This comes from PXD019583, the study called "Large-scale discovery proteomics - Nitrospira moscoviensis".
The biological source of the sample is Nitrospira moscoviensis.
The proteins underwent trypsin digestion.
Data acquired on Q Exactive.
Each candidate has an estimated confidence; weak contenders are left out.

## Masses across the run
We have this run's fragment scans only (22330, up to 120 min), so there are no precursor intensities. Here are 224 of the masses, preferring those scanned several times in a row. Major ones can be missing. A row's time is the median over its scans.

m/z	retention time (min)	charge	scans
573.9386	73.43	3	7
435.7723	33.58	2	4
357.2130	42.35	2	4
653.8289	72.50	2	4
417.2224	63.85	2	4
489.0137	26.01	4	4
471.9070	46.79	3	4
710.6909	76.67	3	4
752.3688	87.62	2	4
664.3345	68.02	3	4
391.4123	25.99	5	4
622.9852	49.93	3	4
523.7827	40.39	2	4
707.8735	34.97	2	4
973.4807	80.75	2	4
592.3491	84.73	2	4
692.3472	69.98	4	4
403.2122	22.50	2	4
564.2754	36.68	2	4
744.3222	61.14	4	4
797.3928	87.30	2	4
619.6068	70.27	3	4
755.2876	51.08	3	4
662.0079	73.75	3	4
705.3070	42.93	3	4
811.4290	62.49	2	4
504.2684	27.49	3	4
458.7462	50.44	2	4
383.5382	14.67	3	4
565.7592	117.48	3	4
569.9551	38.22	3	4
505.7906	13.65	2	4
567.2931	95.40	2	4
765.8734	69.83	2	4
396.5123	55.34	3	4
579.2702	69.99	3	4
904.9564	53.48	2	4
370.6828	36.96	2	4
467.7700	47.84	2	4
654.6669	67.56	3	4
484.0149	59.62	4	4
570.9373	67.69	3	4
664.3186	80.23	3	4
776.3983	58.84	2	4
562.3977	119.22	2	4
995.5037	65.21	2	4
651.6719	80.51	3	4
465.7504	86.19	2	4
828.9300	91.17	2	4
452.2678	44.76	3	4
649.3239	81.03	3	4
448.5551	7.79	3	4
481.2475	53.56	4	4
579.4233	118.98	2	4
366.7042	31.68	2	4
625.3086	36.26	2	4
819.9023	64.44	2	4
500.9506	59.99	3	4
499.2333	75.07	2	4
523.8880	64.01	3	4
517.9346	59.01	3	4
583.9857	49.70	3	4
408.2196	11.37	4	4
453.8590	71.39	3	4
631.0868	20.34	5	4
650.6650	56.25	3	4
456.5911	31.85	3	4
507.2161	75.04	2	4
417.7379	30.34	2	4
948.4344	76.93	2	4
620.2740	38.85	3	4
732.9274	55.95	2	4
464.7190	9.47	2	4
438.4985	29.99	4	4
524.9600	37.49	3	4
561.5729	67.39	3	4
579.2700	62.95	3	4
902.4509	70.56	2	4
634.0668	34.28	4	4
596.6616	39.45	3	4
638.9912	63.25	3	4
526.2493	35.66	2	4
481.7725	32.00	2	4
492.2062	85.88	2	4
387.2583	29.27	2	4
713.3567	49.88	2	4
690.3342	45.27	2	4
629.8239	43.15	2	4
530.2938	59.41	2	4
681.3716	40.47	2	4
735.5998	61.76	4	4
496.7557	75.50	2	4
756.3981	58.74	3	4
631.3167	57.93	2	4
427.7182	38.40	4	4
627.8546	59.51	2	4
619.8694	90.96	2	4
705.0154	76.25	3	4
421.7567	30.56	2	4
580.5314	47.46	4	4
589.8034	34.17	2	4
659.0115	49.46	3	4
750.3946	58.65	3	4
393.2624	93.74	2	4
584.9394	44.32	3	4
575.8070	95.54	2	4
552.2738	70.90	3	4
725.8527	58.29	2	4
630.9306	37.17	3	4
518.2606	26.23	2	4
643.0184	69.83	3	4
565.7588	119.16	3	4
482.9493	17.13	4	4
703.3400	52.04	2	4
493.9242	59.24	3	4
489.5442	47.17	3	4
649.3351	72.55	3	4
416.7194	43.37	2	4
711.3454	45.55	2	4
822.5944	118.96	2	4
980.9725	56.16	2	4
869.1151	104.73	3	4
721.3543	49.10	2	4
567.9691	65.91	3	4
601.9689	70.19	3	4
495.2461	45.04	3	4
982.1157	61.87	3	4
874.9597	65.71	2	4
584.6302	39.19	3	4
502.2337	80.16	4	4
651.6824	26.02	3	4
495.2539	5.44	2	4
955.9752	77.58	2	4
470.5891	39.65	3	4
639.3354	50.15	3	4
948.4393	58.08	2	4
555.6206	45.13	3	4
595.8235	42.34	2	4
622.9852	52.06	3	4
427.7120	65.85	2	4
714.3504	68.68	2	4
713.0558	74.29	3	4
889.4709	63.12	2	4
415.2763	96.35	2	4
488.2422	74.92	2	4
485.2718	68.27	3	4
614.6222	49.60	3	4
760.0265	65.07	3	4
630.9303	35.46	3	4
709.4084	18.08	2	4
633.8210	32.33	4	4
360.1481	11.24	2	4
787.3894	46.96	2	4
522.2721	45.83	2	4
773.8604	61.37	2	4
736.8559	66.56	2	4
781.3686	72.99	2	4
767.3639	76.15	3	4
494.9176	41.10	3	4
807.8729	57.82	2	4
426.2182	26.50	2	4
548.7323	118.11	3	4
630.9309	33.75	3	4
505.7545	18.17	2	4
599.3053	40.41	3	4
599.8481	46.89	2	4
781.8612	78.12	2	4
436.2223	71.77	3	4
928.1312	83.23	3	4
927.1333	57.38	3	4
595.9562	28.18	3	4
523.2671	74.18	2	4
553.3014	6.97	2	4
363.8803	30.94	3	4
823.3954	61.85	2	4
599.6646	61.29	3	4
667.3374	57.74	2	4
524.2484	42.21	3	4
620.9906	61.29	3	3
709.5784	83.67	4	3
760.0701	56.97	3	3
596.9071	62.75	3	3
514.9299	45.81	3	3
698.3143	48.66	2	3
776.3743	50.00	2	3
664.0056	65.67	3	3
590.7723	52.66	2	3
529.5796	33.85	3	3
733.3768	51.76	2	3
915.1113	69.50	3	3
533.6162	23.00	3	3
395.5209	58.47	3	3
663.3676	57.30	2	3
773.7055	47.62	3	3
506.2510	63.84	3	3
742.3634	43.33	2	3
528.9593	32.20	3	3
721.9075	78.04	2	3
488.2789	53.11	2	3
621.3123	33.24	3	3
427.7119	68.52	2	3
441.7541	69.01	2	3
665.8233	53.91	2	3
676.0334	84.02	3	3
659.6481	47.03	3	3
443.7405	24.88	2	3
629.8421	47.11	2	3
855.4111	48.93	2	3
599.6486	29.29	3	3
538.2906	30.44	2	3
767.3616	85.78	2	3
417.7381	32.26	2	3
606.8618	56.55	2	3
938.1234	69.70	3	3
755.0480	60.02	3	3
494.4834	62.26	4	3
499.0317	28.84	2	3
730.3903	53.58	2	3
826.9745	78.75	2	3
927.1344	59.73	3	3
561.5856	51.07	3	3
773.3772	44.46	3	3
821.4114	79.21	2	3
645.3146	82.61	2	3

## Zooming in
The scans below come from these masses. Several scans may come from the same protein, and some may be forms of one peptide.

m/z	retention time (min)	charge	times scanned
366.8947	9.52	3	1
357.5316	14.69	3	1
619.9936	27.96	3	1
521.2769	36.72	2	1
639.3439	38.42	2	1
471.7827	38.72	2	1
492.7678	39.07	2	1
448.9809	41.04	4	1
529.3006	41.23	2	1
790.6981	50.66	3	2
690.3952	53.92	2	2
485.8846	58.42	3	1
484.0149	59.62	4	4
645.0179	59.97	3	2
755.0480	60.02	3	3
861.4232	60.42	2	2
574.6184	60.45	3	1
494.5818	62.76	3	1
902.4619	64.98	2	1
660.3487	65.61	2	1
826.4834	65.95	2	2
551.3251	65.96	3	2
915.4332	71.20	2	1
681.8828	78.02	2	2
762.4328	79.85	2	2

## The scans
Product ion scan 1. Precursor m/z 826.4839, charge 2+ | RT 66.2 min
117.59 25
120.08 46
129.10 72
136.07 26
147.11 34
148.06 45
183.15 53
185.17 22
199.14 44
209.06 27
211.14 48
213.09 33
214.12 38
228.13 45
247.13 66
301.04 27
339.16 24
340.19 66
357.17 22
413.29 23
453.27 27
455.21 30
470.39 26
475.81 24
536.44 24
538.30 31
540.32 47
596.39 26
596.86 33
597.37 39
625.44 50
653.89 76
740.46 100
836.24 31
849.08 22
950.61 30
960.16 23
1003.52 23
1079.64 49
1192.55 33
Fragment ions:
740.46: b7
653.89: b12^2
247.13: y2
340.19: PIE internal
625.44: b6
1079.64: b10
540.32: b10^2
148.06: y1
597.37: b11^2 iso1
596.86: b11^2
455.21: DPIE internal
950.61: b9
475.81: b9^2
413.29: b4
Hits:
1. KKGVLVDPIELNVVE, 0.99
Protein: NIL domain-containing protein (NITMOv2_2401, A0A0K2GCX8)

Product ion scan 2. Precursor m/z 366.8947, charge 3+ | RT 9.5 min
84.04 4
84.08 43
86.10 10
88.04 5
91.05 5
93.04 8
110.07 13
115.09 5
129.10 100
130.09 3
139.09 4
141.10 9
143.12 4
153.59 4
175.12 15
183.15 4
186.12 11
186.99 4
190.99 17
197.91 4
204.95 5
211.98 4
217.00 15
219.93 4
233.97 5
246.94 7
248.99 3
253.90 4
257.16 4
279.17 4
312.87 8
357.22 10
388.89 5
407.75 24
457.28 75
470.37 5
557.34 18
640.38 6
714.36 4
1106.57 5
Fragment ions:
457.28: y8^2
84.08: Imm-K-NH3
407.75: y7^2
557.34: y5
175.12: y1
186.12: b2
357.22: y6^2
257.16: y2-NH3
279.17: y5^2
Hits:
1. GKVTRPSVVR, 0.99
Protein: Peptide deformylase (def, A0A0K2GCZ5)

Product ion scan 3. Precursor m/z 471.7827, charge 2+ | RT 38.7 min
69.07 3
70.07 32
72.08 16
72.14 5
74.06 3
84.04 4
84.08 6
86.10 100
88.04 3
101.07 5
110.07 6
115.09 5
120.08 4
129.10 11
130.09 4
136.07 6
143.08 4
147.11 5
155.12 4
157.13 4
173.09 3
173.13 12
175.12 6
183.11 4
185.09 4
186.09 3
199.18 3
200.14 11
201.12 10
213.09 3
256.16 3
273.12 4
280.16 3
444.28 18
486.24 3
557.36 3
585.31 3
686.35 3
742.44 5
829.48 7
Fragment ions:
86.10: Imm-L/I
70.07: Imm-P
444.28: y4
173.13: a2
129.10: y1-H2O
201.12: b2
829.48: y8
84.08: Imm-K-NH3
147.11: y1
742.44: y7
101.07: Imm-Q
273.12: SGQ internal
130.09: y1-NH3
84.04: Imm-Q-NH3
183.11: b2-H2O
185.09: PS internal
186.09: GQ internal
557.36: y5
Hits:
1. ISGQLPSLK, 0.99
Protein: Proteasome subunit alpha (prcA, A0A0K2GH61)

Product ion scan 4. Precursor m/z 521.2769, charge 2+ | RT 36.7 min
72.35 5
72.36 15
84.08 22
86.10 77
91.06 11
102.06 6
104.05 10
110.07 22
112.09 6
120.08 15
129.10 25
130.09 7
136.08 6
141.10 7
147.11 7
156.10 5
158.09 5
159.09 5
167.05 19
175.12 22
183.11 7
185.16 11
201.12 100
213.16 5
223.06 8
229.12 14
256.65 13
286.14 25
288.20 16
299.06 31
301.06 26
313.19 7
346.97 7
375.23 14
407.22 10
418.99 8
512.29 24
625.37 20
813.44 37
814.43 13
Fragment ions:
201.12: a2
86.10: Imm-L/I
813.44: y7
286.14: b3
512.29: y4
175.12: y1
110.07: Imm-H
625.37: y5
229.12: b2
375.23: y3
256.65: y4^2
104.05: Imm-M
407.22: y7^2
313.19: y5^2
112.09: Imm-R-NH3
158.09: y1-NH3
Hits:
1. DIGMLHTVR, 0.99
Protein: 6-carboxy-5,6,7,8-tetrahydropterin synthase (NITMOv2_4338, A0A0K2GIL9)

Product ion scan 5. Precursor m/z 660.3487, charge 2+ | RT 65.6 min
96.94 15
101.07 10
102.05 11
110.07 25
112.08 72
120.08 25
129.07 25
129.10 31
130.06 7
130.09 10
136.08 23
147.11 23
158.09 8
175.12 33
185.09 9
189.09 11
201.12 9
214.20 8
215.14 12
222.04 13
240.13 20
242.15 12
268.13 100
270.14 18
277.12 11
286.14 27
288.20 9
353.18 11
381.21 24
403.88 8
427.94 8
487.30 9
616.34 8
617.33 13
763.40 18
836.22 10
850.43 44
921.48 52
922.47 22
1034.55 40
Fragment ions: nothing assigned
Hits: no reliable match

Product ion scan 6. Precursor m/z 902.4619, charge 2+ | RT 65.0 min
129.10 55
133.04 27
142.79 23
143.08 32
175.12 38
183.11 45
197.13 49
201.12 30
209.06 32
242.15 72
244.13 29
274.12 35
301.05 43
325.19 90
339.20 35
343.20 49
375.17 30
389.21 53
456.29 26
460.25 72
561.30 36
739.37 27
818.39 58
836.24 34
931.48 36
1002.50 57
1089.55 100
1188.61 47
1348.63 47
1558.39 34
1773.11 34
Fragment ions:
1089.55: y10
325.19: b4-H2O
242.15: b3
460.25: y4
818.39: y7
129.10: y1-H2O
389.21: y3
343.20: b4
1188.61: y11
1348.63: y12
183.11: VT-H2O internal
931.48: y8
561.30: y5
274.12: LC(cam) internal
143.08: b2
201.12: VT internal
375.17: TLC(cam) internal
133.04: Imm-C(cam)
456.29: b5
Hits:
1. AAVTLC(cam)VSALEQTANQK, 0.99
Protein: Proteasome subunit alpha (prcA, A0A0K2GH61)

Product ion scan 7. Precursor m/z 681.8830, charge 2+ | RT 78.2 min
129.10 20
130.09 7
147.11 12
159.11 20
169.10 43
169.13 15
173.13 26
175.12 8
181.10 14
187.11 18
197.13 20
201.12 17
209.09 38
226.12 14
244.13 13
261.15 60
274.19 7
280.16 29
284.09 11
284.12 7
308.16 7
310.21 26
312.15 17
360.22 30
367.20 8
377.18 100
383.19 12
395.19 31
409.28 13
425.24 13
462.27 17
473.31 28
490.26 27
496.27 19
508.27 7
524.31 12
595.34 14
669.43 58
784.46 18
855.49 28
Fragment ions:
377.18: b4-H2O
261.15: y2
669.43: y6
169.10: VS-H2O internal
209.09: b2
395.19: b4
360.22: y3
280.16: a3
473.31: y4
855.49: y8
490.26: b5-H2O
173.13: SL-CO internal
310.21: PVL internal
129.10: y1-H2O
197.13: PV internal
159.11: VS-CO internal
187.11: VS internal
784.46: y7
201.12: SL internal
312.15: DPV internal
169.13: PV-CO internal
181.10: a2
409.28: PVLV internal
244.13: y2-NH3
425.24: DPVL internal
147.11: y1
383.19: ADPV internal
367.20: a4
308.16: b3
508.27: b5
130.09: y1-NH3
284.12: ADP internal
Hits:
1. (pyro)-QPVSLADPVLVNK, 0.99
Protein: Uncharacterized protein (NITMOv2_0249, A0A0K2G6W1)

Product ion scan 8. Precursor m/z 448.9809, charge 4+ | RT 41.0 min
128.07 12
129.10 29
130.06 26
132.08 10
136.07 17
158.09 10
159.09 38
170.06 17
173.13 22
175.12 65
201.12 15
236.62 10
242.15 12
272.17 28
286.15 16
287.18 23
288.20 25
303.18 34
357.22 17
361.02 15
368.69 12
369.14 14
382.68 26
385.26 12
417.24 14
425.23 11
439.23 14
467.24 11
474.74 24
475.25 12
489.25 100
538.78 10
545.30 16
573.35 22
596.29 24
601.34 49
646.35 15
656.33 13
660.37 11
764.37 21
Fragment ions:
489.25: y3
175.12: y1
159.09: Imm-W
303.18: y2
382.68: b8^2
474.74: b10^2
596.29: b12^2
764.37: b8
286.15: y2-NH3
439.23: b9^2
236.62: y3-NH3^2
538.78: b11^2
158.09: y1-NH3
Hits:
1. KPGATGDHLAQDIWQR, 0.99
Protein: 6-carboxy-5,6,7,8-tetrahydropterin synthase (NITMOv2_4338, A0A0K2GIL9)

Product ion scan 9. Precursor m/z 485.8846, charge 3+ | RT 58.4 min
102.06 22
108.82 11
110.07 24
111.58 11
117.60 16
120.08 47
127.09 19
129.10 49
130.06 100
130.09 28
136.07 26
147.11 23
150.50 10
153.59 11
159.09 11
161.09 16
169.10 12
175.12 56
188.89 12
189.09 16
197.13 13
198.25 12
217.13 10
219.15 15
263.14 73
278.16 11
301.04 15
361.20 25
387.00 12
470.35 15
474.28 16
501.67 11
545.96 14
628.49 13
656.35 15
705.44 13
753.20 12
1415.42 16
Fragment ions: nothing assigned
Hits: unknown

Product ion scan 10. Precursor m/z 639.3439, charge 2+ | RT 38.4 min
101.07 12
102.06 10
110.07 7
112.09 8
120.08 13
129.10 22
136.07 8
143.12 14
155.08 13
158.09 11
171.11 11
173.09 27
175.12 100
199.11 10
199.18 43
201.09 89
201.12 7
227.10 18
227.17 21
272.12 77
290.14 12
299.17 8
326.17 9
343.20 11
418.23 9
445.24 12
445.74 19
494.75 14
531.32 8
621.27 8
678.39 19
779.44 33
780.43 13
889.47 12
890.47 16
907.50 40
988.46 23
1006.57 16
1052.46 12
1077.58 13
Fragment ions:
175.12: y1
201.09: b2
272.12: b3
907.50: y7
779.44: y6
173.09: a2
445.74: y7-NH3^2
678.39: y5
890.47: y7-NH3
1006.57: y8
143.12: AV-CO internal
120.08: Imm-F
445.24: y7-H2O^2
290.14: y2
101.07: Imm-Q
158.09: y1-NH3
171.11: AV internal
102.06: Imm-E
418.23: y3
531.32: y4
299.17: AVQ internal
112.09: Imm-R-NH3
Hits:
1. AEAVQTFLKDR, 0.99
Protein: Proteasome subunit alpha (prcA, A0A0K2GH61)

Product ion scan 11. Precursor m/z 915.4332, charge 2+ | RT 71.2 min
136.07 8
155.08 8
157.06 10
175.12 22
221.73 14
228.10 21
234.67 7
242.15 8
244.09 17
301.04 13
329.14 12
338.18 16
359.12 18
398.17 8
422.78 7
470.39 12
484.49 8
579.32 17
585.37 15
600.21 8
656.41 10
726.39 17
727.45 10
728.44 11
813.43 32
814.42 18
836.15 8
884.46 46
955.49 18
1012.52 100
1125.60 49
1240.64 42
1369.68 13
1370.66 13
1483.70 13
Fragment ions:
1012.52: y10
1125.60: y11
884.46: y8
1240.64: y12
813.43: y7
175.12: y1
228.10: b3-H2O
955.49: y9
359.12: NED internal
726.39: y6
579.32: y5
244.09: NE internal
338.18: y2
1369.68: y13
1483.70: y14
329.14: b4-H2O
157.06: b2-H2O
136.07: Imm-Y
242.15: LGA internal
Hits:
1. SSATNEDLGAASFAGLYR, 0.99
Protein: Phosphoenolpyruvate synthase (ppsA, A0A0K2G7D9)

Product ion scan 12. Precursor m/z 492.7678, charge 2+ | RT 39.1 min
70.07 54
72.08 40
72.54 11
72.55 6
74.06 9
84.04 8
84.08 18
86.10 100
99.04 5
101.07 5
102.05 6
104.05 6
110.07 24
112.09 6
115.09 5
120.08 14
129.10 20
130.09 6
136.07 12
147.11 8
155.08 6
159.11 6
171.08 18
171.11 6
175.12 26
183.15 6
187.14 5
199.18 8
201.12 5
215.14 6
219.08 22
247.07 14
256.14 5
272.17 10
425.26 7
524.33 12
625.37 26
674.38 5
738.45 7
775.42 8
Fragment ions:
86.10: Imm-L/I
72.08: Imm-V
625.37: y5
175.12: y1
110.07: Imm-H
219.08: a2
247.07: b2
524.33: y4
74.06: Imm-T
425.26: y3
738.45: y6
112.09: Imm-R-NH3
104.05: Imm-M
215.14: IT internal
201.12: TV internal
187.14: IT-CO internal
Hits:
1. DMITVLHR, 0.99
Protein: Exodeoxyribonuclease 7 large subunit (xseA, A0A0K2GHV3)

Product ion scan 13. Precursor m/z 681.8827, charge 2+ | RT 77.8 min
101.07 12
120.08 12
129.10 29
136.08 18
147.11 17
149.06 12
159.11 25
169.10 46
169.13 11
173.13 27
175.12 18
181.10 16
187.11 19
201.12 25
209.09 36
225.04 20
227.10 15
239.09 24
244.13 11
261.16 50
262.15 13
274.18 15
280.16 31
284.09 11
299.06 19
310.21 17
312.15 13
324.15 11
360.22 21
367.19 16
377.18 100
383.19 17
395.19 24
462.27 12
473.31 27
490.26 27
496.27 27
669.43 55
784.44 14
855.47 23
Same precursor as scan 7 and at about the same time. Recurring here: scan 7's b2, b4, y1, y2, y3, y4 and y6.
Fragment ions:
377.18: b4-H2O
669.43: y6
261.16: y2
169.10: VS-H2O internal
209.09: b2
280.16: a3
129.10: y1-H2O
473.31: y4
173.13: SL-CO internal
490.26: b5-H2O
201.12: SL internal
159.11: VS-CO internal
395.19: b4
360.22: y3
187.11: VS internal
310.21: PVL internal
147.11: y1
181.10: a2
367.19: a4
312.15: DPV internal
101.07: Imm-Q
244.13: y2-NH3
Hits:
1. (pyro)-QPVSLADPVLVNK, 0.99
Protein: Uncharacterized protein (NITMOv2_0249, A0A0K2G6W1)

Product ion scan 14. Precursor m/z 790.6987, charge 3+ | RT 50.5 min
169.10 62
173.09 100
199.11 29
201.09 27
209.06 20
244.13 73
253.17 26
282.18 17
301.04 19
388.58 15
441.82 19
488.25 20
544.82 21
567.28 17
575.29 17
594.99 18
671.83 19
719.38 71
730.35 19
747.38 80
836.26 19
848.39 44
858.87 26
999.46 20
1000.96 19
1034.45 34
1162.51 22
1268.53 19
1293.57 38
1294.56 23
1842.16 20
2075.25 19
Fragment ions:
173.09: b2
244.13: b3
848.39: y8
1293.57: y12
1034.45: y10
858.87: y17^2
1162.51: y11
999.46: y20^2
488.25: y5
282.18: PAI internal
575.29: y6
Hits:
1. TAAEPAIAAGSHMQADSWSGQAGR, 0.90
Protein: LCCL domain-containing protein (NITMOv2_4098, A0A0K2GHQ8)

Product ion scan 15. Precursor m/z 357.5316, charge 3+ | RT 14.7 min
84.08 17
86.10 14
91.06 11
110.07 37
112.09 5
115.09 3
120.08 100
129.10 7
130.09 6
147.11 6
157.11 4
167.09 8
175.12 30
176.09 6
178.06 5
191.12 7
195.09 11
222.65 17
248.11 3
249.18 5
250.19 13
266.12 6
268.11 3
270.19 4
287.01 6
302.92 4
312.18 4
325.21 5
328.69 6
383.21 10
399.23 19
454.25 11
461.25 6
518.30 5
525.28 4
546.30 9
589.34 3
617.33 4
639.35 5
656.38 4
Fragment ions:
120.08: Imm-F
110.07: Imm-H
175.12: y1
399.23: b3
86.10: Imm-L/I
454.25: y4
383.21: y3
546.30: b4
191.12: b3-H2O^2
112.09: Imm-R-NH3
518.30: a4
157.11: y1-H2O
312.18: y2
270.19: b2
525.28: y5
617.33: b5
589.34: a5
Hits:
1. RIEFAAAHR, 0.99
Protein: 6-carboxy-5,6,7,8-tetrahydropterin synthase (NITMOv2_4338, A0A0K2GIL9)

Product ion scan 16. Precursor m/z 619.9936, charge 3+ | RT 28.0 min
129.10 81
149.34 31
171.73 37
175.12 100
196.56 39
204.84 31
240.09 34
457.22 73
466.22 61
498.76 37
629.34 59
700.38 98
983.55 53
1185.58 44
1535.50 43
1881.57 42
Fragment ions:
175.12: y1
700.38: y7
457.22: b9-H2O^2
466.22: b9^2
629.34: y6
983.55: y10
240.09: b2-H2O
Hits:
1. EQVHAATHGLIAASPQAR with an M+1 precursor, 0.90
Protein: Exodeoxyribonuclease 7 large subunit (xseA, A0A0K2GHV3)

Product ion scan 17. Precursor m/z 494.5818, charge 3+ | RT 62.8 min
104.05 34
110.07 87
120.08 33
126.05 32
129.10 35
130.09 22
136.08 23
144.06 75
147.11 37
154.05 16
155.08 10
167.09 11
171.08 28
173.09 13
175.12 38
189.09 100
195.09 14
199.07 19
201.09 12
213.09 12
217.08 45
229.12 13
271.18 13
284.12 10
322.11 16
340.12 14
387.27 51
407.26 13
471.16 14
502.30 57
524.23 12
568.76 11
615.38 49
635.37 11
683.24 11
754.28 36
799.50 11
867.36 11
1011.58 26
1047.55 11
Fragment ions:
110.07: Imm-H
502.30: y4
387.27: y3
615.38: y5
175.12: y1
754.28: b7
104.05: Imm-M
1011.58: y9
322.11: SDH-H2O internal
471.16: b4
340.12: SDH internal
271.18: y2-NH3
229.12: LD internal
213.09: PD internal
799.50: y7
683.24: b6
867.36: b8
284.12: PDA internal
Hits:
1. MSDHPDAILDVIR, 0.99
Protein: Phosphoenolpyruvate synthase (ppsA, A0A0K2G7D9)

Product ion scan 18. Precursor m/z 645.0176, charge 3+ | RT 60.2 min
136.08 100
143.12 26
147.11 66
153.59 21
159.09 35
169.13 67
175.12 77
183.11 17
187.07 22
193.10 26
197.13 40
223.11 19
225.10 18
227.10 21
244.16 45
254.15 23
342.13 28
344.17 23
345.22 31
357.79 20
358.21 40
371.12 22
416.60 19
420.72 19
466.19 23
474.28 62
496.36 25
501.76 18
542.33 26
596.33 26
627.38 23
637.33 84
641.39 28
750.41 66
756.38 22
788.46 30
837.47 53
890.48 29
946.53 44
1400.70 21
Fragment ions:
136.08: Imm-Y
637.33: y5
175.12: y1
750.41: y6
946.53: y8
345.22: y3
342.13: PED internal
Hits:
1. FPEDKIKEPVIYEIGR, 0.90
Protein: NIL domain-containing protein (NITMOv2_2401, A0A0K2GCX8)

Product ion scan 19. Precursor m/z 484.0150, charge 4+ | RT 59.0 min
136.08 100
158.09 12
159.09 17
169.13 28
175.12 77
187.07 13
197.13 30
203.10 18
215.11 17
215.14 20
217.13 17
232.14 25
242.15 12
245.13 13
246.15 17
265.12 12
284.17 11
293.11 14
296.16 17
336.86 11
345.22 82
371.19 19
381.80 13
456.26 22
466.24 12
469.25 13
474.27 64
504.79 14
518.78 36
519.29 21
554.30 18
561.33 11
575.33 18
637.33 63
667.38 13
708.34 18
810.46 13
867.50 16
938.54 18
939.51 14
The same neutral mass as scan 18, in a different charge state. The peaks in common include that scan's y1, y3 and y5.
Fragment ions:
136.08: Imm-Y
345.22: y3
175.12: y1
474.27: y4
637.33: y5
197.13: PV internal
169.13: PV-CO internal
232.14: y2
456.26: y4-H2O
217.13: a2
215.11: y2-NH3
293.11: YE internal
245.13: b2
158.09: y1-NH3
265.12: YE-CO internal
Hits:
1. FPEDKIKEPVIYEIGR, 0.90
Protein: NIL domain-containing protein (NITMOv2_2401, A0A0K2GCX8)

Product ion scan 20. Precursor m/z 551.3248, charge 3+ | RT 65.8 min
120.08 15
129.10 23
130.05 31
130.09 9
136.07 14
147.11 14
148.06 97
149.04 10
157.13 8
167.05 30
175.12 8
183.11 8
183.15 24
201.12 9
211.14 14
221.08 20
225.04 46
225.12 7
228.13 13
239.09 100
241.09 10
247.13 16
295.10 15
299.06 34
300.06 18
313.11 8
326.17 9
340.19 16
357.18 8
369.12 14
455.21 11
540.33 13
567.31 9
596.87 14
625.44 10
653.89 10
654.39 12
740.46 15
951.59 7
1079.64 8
Same neutral mass as scan 1, at another charge and at about the same time. Shared peaks include scan 1's b6, b7, b10, b10^2, b11^2, b12^2, y1 and y2.
Fragment ions:
148.06: y1
130.05: y1-H2O
129.10: b2^2
247.13: y2
340.19: PIE internal
740.46: b7
596.87: b11^2
540.33: b10^2
654.39: b12^2 iso1
455.21: DPIE internal
625.44: b6
653.89: b12^2
567.31: PIELN internal
326.17: DPI internal
1079.64: b10
357.18: ELN internal
Hits:
1. KKGVLVDPIELNVVE, 0.99
Protein: NIL domain-containing protein (NITMOv2_2401, A0A0K2GCX8)

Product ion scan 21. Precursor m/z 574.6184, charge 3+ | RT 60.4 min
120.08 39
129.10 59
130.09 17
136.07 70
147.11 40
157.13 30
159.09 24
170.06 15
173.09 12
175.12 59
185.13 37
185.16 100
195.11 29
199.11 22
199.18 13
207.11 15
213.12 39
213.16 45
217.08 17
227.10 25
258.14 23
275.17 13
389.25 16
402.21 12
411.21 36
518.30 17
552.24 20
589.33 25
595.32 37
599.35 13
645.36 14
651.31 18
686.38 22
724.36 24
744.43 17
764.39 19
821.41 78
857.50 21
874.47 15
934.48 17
Fragment ions:
175.12: y1
120.08: Imm-F
589.33: y5
518.30: y4
217.08: b2
389.25: y3
Hits:
1. TDTAAFNQGNLAETLR, 0.90
Protein: Uncharacterized protein (NITMOv2_3174, A0A0K2GF39)
Apparently also in the isolation window: VLLADDHVLVAEGIQK/3 at m/z 573.99, with y1 147.11, b2 213.16, y2 275.17, y6 645.36, y7 744.43, b7 764.39, y8 857.50

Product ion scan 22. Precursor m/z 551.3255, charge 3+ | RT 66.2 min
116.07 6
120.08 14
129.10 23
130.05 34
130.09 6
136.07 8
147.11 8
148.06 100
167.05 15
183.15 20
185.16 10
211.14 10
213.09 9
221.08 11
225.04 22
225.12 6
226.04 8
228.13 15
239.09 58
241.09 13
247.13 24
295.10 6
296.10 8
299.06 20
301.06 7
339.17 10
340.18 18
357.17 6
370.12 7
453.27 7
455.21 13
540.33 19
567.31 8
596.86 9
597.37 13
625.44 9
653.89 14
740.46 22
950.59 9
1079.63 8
The same neutral mass as scan 1, at another charge and at about the same time. Recurring here: that scan's b7, b9, b10, b10^2, b11^2, b12^2, y1 and y2.
Fragment ions:
148.06: y1
130.05: y1-H2O
247.13: y2
129.10: b2^2
740.46: b7
183.15: PI-CO internal
540.33: b10^2
340.18: PIE internal
228.13: LN internal
653.89: b12^2
455.21: DPIE internal
211.14: PI internal
339.17: ELN-H2O internal
625.44: b6
213.09: DP internal
596.86: b11^2
950.59: b9
1079.63: b10
567.31: PIELN internal
453.27: PIEL internal
357.17: ELN internal
Hits:
1. KKGVLVDPIELNVVE, 0.99
Protein: NIL domain-containing protein (NITMOv2_2401, A0A0K2GCX8)

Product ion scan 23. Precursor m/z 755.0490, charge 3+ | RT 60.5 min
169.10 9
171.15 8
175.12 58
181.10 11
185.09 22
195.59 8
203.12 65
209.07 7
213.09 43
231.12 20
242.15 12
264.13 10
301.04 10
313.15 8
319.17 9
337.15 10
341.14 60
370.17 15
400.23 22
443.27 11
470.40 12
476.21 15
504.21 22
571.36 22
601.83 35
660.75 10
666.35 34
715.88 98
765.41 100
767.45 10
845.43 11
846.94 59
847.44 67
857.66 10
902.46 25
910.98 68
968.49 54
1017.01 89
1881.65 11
Fragment ions:
765.41: y14^2
715.88: y13^2
1017.01: y18^2
910.98: y16^2
847.44: y15^2 iso1
203.12: a2
341.14: PDQ internal
846.94: y15^2
175.12: y1
968.49: y17^2
213.09: PD internal
601.83: y11^2
666.35: y12^2
902.46: y16-NH3^2
571.36: y5
504.21: PDQY internal
185.09: PD-CO internal
231.12: b2
443.27: y8^2
767.45: y7-NH3
Hits:
1. VMPDQYVVETSETGRPVSIR, 0.99
Protein: Phosphoenolpyruvate synthase (ppsA, A0A0K2G7D9)

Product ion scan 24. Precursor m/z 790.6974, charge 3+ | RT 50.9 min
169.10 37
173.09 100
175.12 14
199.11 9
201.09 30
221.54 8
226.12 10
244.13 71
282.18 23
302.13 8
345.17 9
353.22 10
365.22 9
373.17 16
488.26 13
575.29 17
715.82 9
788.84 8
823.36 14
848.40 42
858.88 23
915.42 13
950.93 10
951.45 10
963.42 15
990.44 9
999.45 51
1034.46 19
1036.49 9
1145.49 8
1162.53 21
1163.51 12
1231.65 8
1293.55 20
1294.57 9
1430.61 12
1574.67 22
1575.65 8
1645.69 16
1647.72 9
The same precursor as scan 14 and at about the same time. The peaks in common include that scan's y5, y6, y8, y10, y11, y12, y17^2 and y20^2.
Fragment ions:
173.09: b2
244.13: b3
999.45: y20^2
848.40: y8
169.10: PA internal
201.09: AE internal
282.18: PAI internal
858.88: y17^2
1574.67: y15
1162.53: y11
1293.55: y12
1034.46: y10
575.29: y6
373.17: b4
1645.69: y16
963.42: y9
823.36: y16^2
175.12: y1
915.42: y18^2
488.26: y5
1430.61: y13
226.12: b3-H2O
950.93: y19^2
353.22: PAIA internal
345.17: a4
715.82: y13^2
990.44: y20-H2O^2
1145.49: y11-NH3
Hits:
1. TAAEPAIAAGSHMQADSWSGQAGR, 0.99
Protein: LCCL domain-containing protein (NITMOv2_4098, A0A0K2GHQ8)

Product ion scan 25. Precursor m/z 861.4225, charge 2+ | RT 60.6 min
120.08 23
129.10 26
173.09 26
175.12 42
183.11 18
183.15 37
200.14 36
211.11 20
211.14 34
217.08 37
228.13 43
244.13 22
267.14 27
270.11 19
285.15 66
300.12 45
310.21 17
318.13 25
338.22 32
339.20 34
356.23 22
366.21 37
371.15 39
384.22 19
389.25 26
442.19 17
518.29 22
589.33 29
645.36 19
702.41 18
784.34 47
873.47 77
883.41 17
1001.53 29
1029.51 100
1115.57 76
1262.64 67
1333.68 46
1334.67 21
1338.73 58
The same neutral mass as scan 21, in a different charge state and at about the same time. Recurring here: that scan's b2, y1, y3, y4 and y5.
Fragment ions:
873.47: y8
1115.57: y10
1262.64: y11
1333.68: y12
300.12: b3-H2O
175.12: y1
371.15: b4-H2O
217.08: b2
589.33: y5
1001.53: y9
173.09: TA internal
389.25: y3
318.13: b3
120.08: Imm-F
518.29: y4
244.13: TAA internal
702.41: y6
442.19: b5-H2O
Hits:
1. TDTAAFNQGNLAETLR, 0.99
Protein: Uncharacterized protein (NITMOv2_3174, A0A0K2GF39)
Apparently also in the isolation window: QVGVPIVPGTEGGVADVK/2 at m/z 861.47, with b2 228.13, b3 285.15, b4 384.22, y7 645.36, y11 1029.51, y14 1338.73

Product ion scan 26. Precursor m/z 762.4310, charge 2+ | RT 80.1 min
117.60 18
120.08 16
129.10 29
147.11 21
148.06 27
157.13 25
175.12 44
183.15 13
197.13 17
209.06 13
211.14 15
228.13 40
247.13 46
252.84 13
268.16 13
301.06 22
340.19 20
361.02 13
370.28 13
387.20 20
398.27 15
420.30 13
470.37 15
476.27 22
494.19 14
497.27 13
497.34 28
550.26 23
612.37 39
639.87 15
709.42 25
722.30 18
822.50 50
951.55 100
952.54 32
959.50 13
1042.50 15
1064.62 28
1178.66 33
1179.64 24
Relative to scan 20, this peptide measures about 128.11 Da lighter. Recurring here: scan 20's y1 and y2. Moved by the same mass, divided by the ion's charge: that scan's b6 to 497.34 (b5 here), b7 to 612.37 (b6 here), b10 to 951.55 (b9 here), b10^2 to 476.27 (b9^2 here).
Fragment ions:
951.55: b9
822.50: b8
247.13: y2
228.13: LN internal
612.37: b6
1178.66: b11
1064.62: b10
497.34: b5
148.06: y1
709.42: b7
476.27: b9^2
340.19: PIE internal
211.14: PI internal
398.27: b4
268.16: b3-NH3
183.15: PI-CO internal
Hits:
1. KGVLVDPIELNVVE, 0.99
Protein: NIL domain-containing protein (NITMOv2_2401, A0A0K2GCX8)

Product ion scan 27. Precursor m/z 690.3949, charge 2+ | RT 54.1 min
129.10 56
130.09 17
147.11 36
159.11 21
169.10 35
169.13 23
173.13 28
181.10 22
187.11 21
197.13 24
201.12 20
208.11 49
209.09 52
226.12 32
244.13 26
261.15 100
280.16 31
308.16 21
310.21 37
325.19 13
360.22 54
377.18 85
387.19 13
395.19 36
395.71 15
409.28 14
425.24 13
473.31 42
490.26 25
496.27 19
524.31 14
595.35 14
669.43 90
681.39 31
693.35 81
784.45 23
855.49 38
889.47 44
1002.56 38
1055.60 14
Relative to scan 7, the neutral mass is about 17.02 Da heavier. Recurring here: scan 7's y1, y2, y3, y4, y6, y7 and y8. Shifted by that mass: scan 7's b2 to 226.12, b3 to 325.19.
Fragment ions:
261.15: y2
669.43: y6
693.35: b7-H2O
129.10: y1-H2O
360.22: y3
209.09: b2-NH3
208.11: b2-H2O
889.47: b9-H2O
473.31: y4
1002.56: b10-H2O
855.49: y8
310.21: PVL internal
147.11: y1
395.19: b4-NH3
169.10: VS-H2O internal
226.12: b2
681.39: p-H2O^2
173.13: SL-CO internal
244.13: y2-NH3
197.13: PV internal
169.13: PV-CO internal
784.45: y7
187.11: VS internal
308.16: b3-NH3
159.11: VS-CO internal
201.12: SL internal
130.09: y1-NH3
1055.60: y10
409.28: PVLV internal
425.24: DPVL internal
325.19: b3
387.19: SLAD internal
Hits:
1. QPVSLADPVLVNK, 0.99
Protein: Uncharacterized protein (NITMOv2_0249, A0A0K2G6W1)

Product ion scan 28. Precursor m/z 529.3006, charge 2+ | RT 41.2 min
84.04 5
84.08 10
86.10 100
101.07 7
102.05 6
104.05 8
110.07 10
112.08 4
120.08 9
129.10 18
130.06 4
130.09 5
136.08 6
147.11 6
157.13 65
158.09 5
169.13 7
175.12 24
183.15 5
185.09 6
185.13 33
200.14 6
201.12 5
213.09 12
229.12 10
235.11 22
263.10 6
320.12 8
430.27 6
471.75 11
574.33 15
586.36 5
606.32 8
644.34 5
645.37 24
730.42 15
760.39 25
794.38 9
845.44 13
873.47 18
Fragment ions:
86.10: Imm-L/I
157.13: a2
185.13: b2
760.39: y8
175.12: y1
645.37: y7
873.47: y9
574.33: y6
229.12: LD internal
201.12: LD-CO internal
158.09: y1-NH3
Hits:
1. AILDAGAGTIR, 0.99
Protein: Phosphoenolpyruvate synthase (ppsA, A0A0K2G7D9)
Apparently also in the isolation window: LPDGSGVAALR/2 at m/z 528.29, with y4 430.27, y6 586.36, y8 730.42, y9 845.44

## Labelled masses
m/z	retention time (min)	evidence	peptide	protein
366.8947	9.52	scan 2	GKVTRPSVVR	def
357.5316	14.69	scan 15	RIEFAAAHR	6-carboxy-5,6,7,8-tetrahydropterin synthase (A0A0K2GIL9)
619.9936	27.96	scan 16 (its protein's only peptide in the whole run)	EQVHAATHGLIAASPQAR with an M+1 precursor	xseA (rests on one peptide)
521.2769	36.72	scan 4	DIGMLHTVR	6-carboxy-5,6,7,8-tetrahydropterin synthase (A0A0K2GIL9)
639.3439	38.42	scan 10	AEAVQTFLKDR	prcA
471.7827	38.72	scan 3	ISGQLPSLK	prcA
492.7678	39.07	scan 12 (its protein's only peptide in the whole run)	DMITVLHR	xseA (rests on one peptide)
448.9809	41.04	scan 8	KPGATGDHLAQDIWQR	6-carboxy-5,6,7,8-tetrahydropterin synthase (A0A0K2GIL9)
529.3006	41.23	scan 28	AILDAGAGTIR	ppsA
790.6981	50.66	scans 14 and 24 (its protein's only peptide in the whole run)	TAAEPAIAAGSHMQADSWSGQAGR	LCCL domain-containing protein (A0A0K2GHQ8) (rests on one peptide)
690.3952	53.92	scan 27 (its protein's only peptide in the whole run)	QPVSLADPVLVNK	Uncharacterized protein (A0A0K2G6W1) (rests on one peptide)
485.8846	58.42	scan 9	no label	-
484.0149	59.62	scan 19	FPEDKIKEPVIYEIGR	NIL domain-containing protein (A0A0K2GCX8)
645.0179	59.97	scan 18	FPEDKIKEPVIYEIGR	NIL domain-containing protein (A0A0K2GCX8)
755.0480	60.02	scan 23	VMPDQYVVETSETGRPVSIR	ppsA
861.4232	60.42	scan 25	TDTAAFNQGNLAETLR	Uncharacterized protein (A0A0K2GF39)
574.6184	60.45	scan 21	TDTAAFNQGNLAETLR	Uncharacterized protein (A0A0K2GF39)
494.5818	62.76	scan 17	MSDHPDAILDVIR	ppsA
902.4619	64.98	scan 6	AAVTLC(cam)VSALEQTANQK	prcA
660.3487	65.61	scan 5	no label	-
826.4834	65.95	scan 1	KKGVLVDPIELNVVE	NIL domain-containing protein (A0A0K2GCX8)
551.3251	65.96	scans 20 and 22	KKGVLVDPIELNVVE	NIL domain-containing protein (A0A0K2GCX8)
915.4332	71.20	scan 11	SSATNEDLGAASFAGLYR	ppsA
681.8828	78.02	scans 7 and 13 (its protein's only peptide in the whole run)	(pyro)-QPVSLADPVLVNK	Uncharacterized protein (A0A0K2G6W1) (rests on one peptide)
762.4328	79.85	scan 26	KGVLVDPIELNVVE	NIL domain-containing protein (A0A0K2GCX8)

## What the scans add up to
- Scans 1, 18, 19, 20, 22 and 26: 3 peptides of NIL domain-containing protein (NITMOv2_2401, A0A0K2GCX8). These scans cover residues 10-25 and 65-79 of its 79 residues.
- Scans 3, 6 and 10: 3 peptides of Proteasome subunit alpha (prcA, A0A0K2GH61). These scans cover residues 160-196 of its 231 residues.
- Scans 4, 8 and 15: 3 peptides of 6-carboxy-5,6,7,8-tetrahydropterin synthase (NITMOv2_4338, A0A0K2GIL9). These scans cover residues 9-17, 114-122 and 208-223 of its 250 residues.
- Scans 11, 17, 23 and 28: 4 peptides of Phosphoenolpyruvate synthase (ppsA, A0A0K2G7D9). These scans cover residues 114-131, 219-238, 600-612 and 859-869 of its 876 residues.
- Scans 12 and 16: 2 peptides of Exodeoxyribonuclease 7 large subunit (xseA, A0A0K2GHV3). These scans cover residues 120-127 and 302-319 of its 415 residues.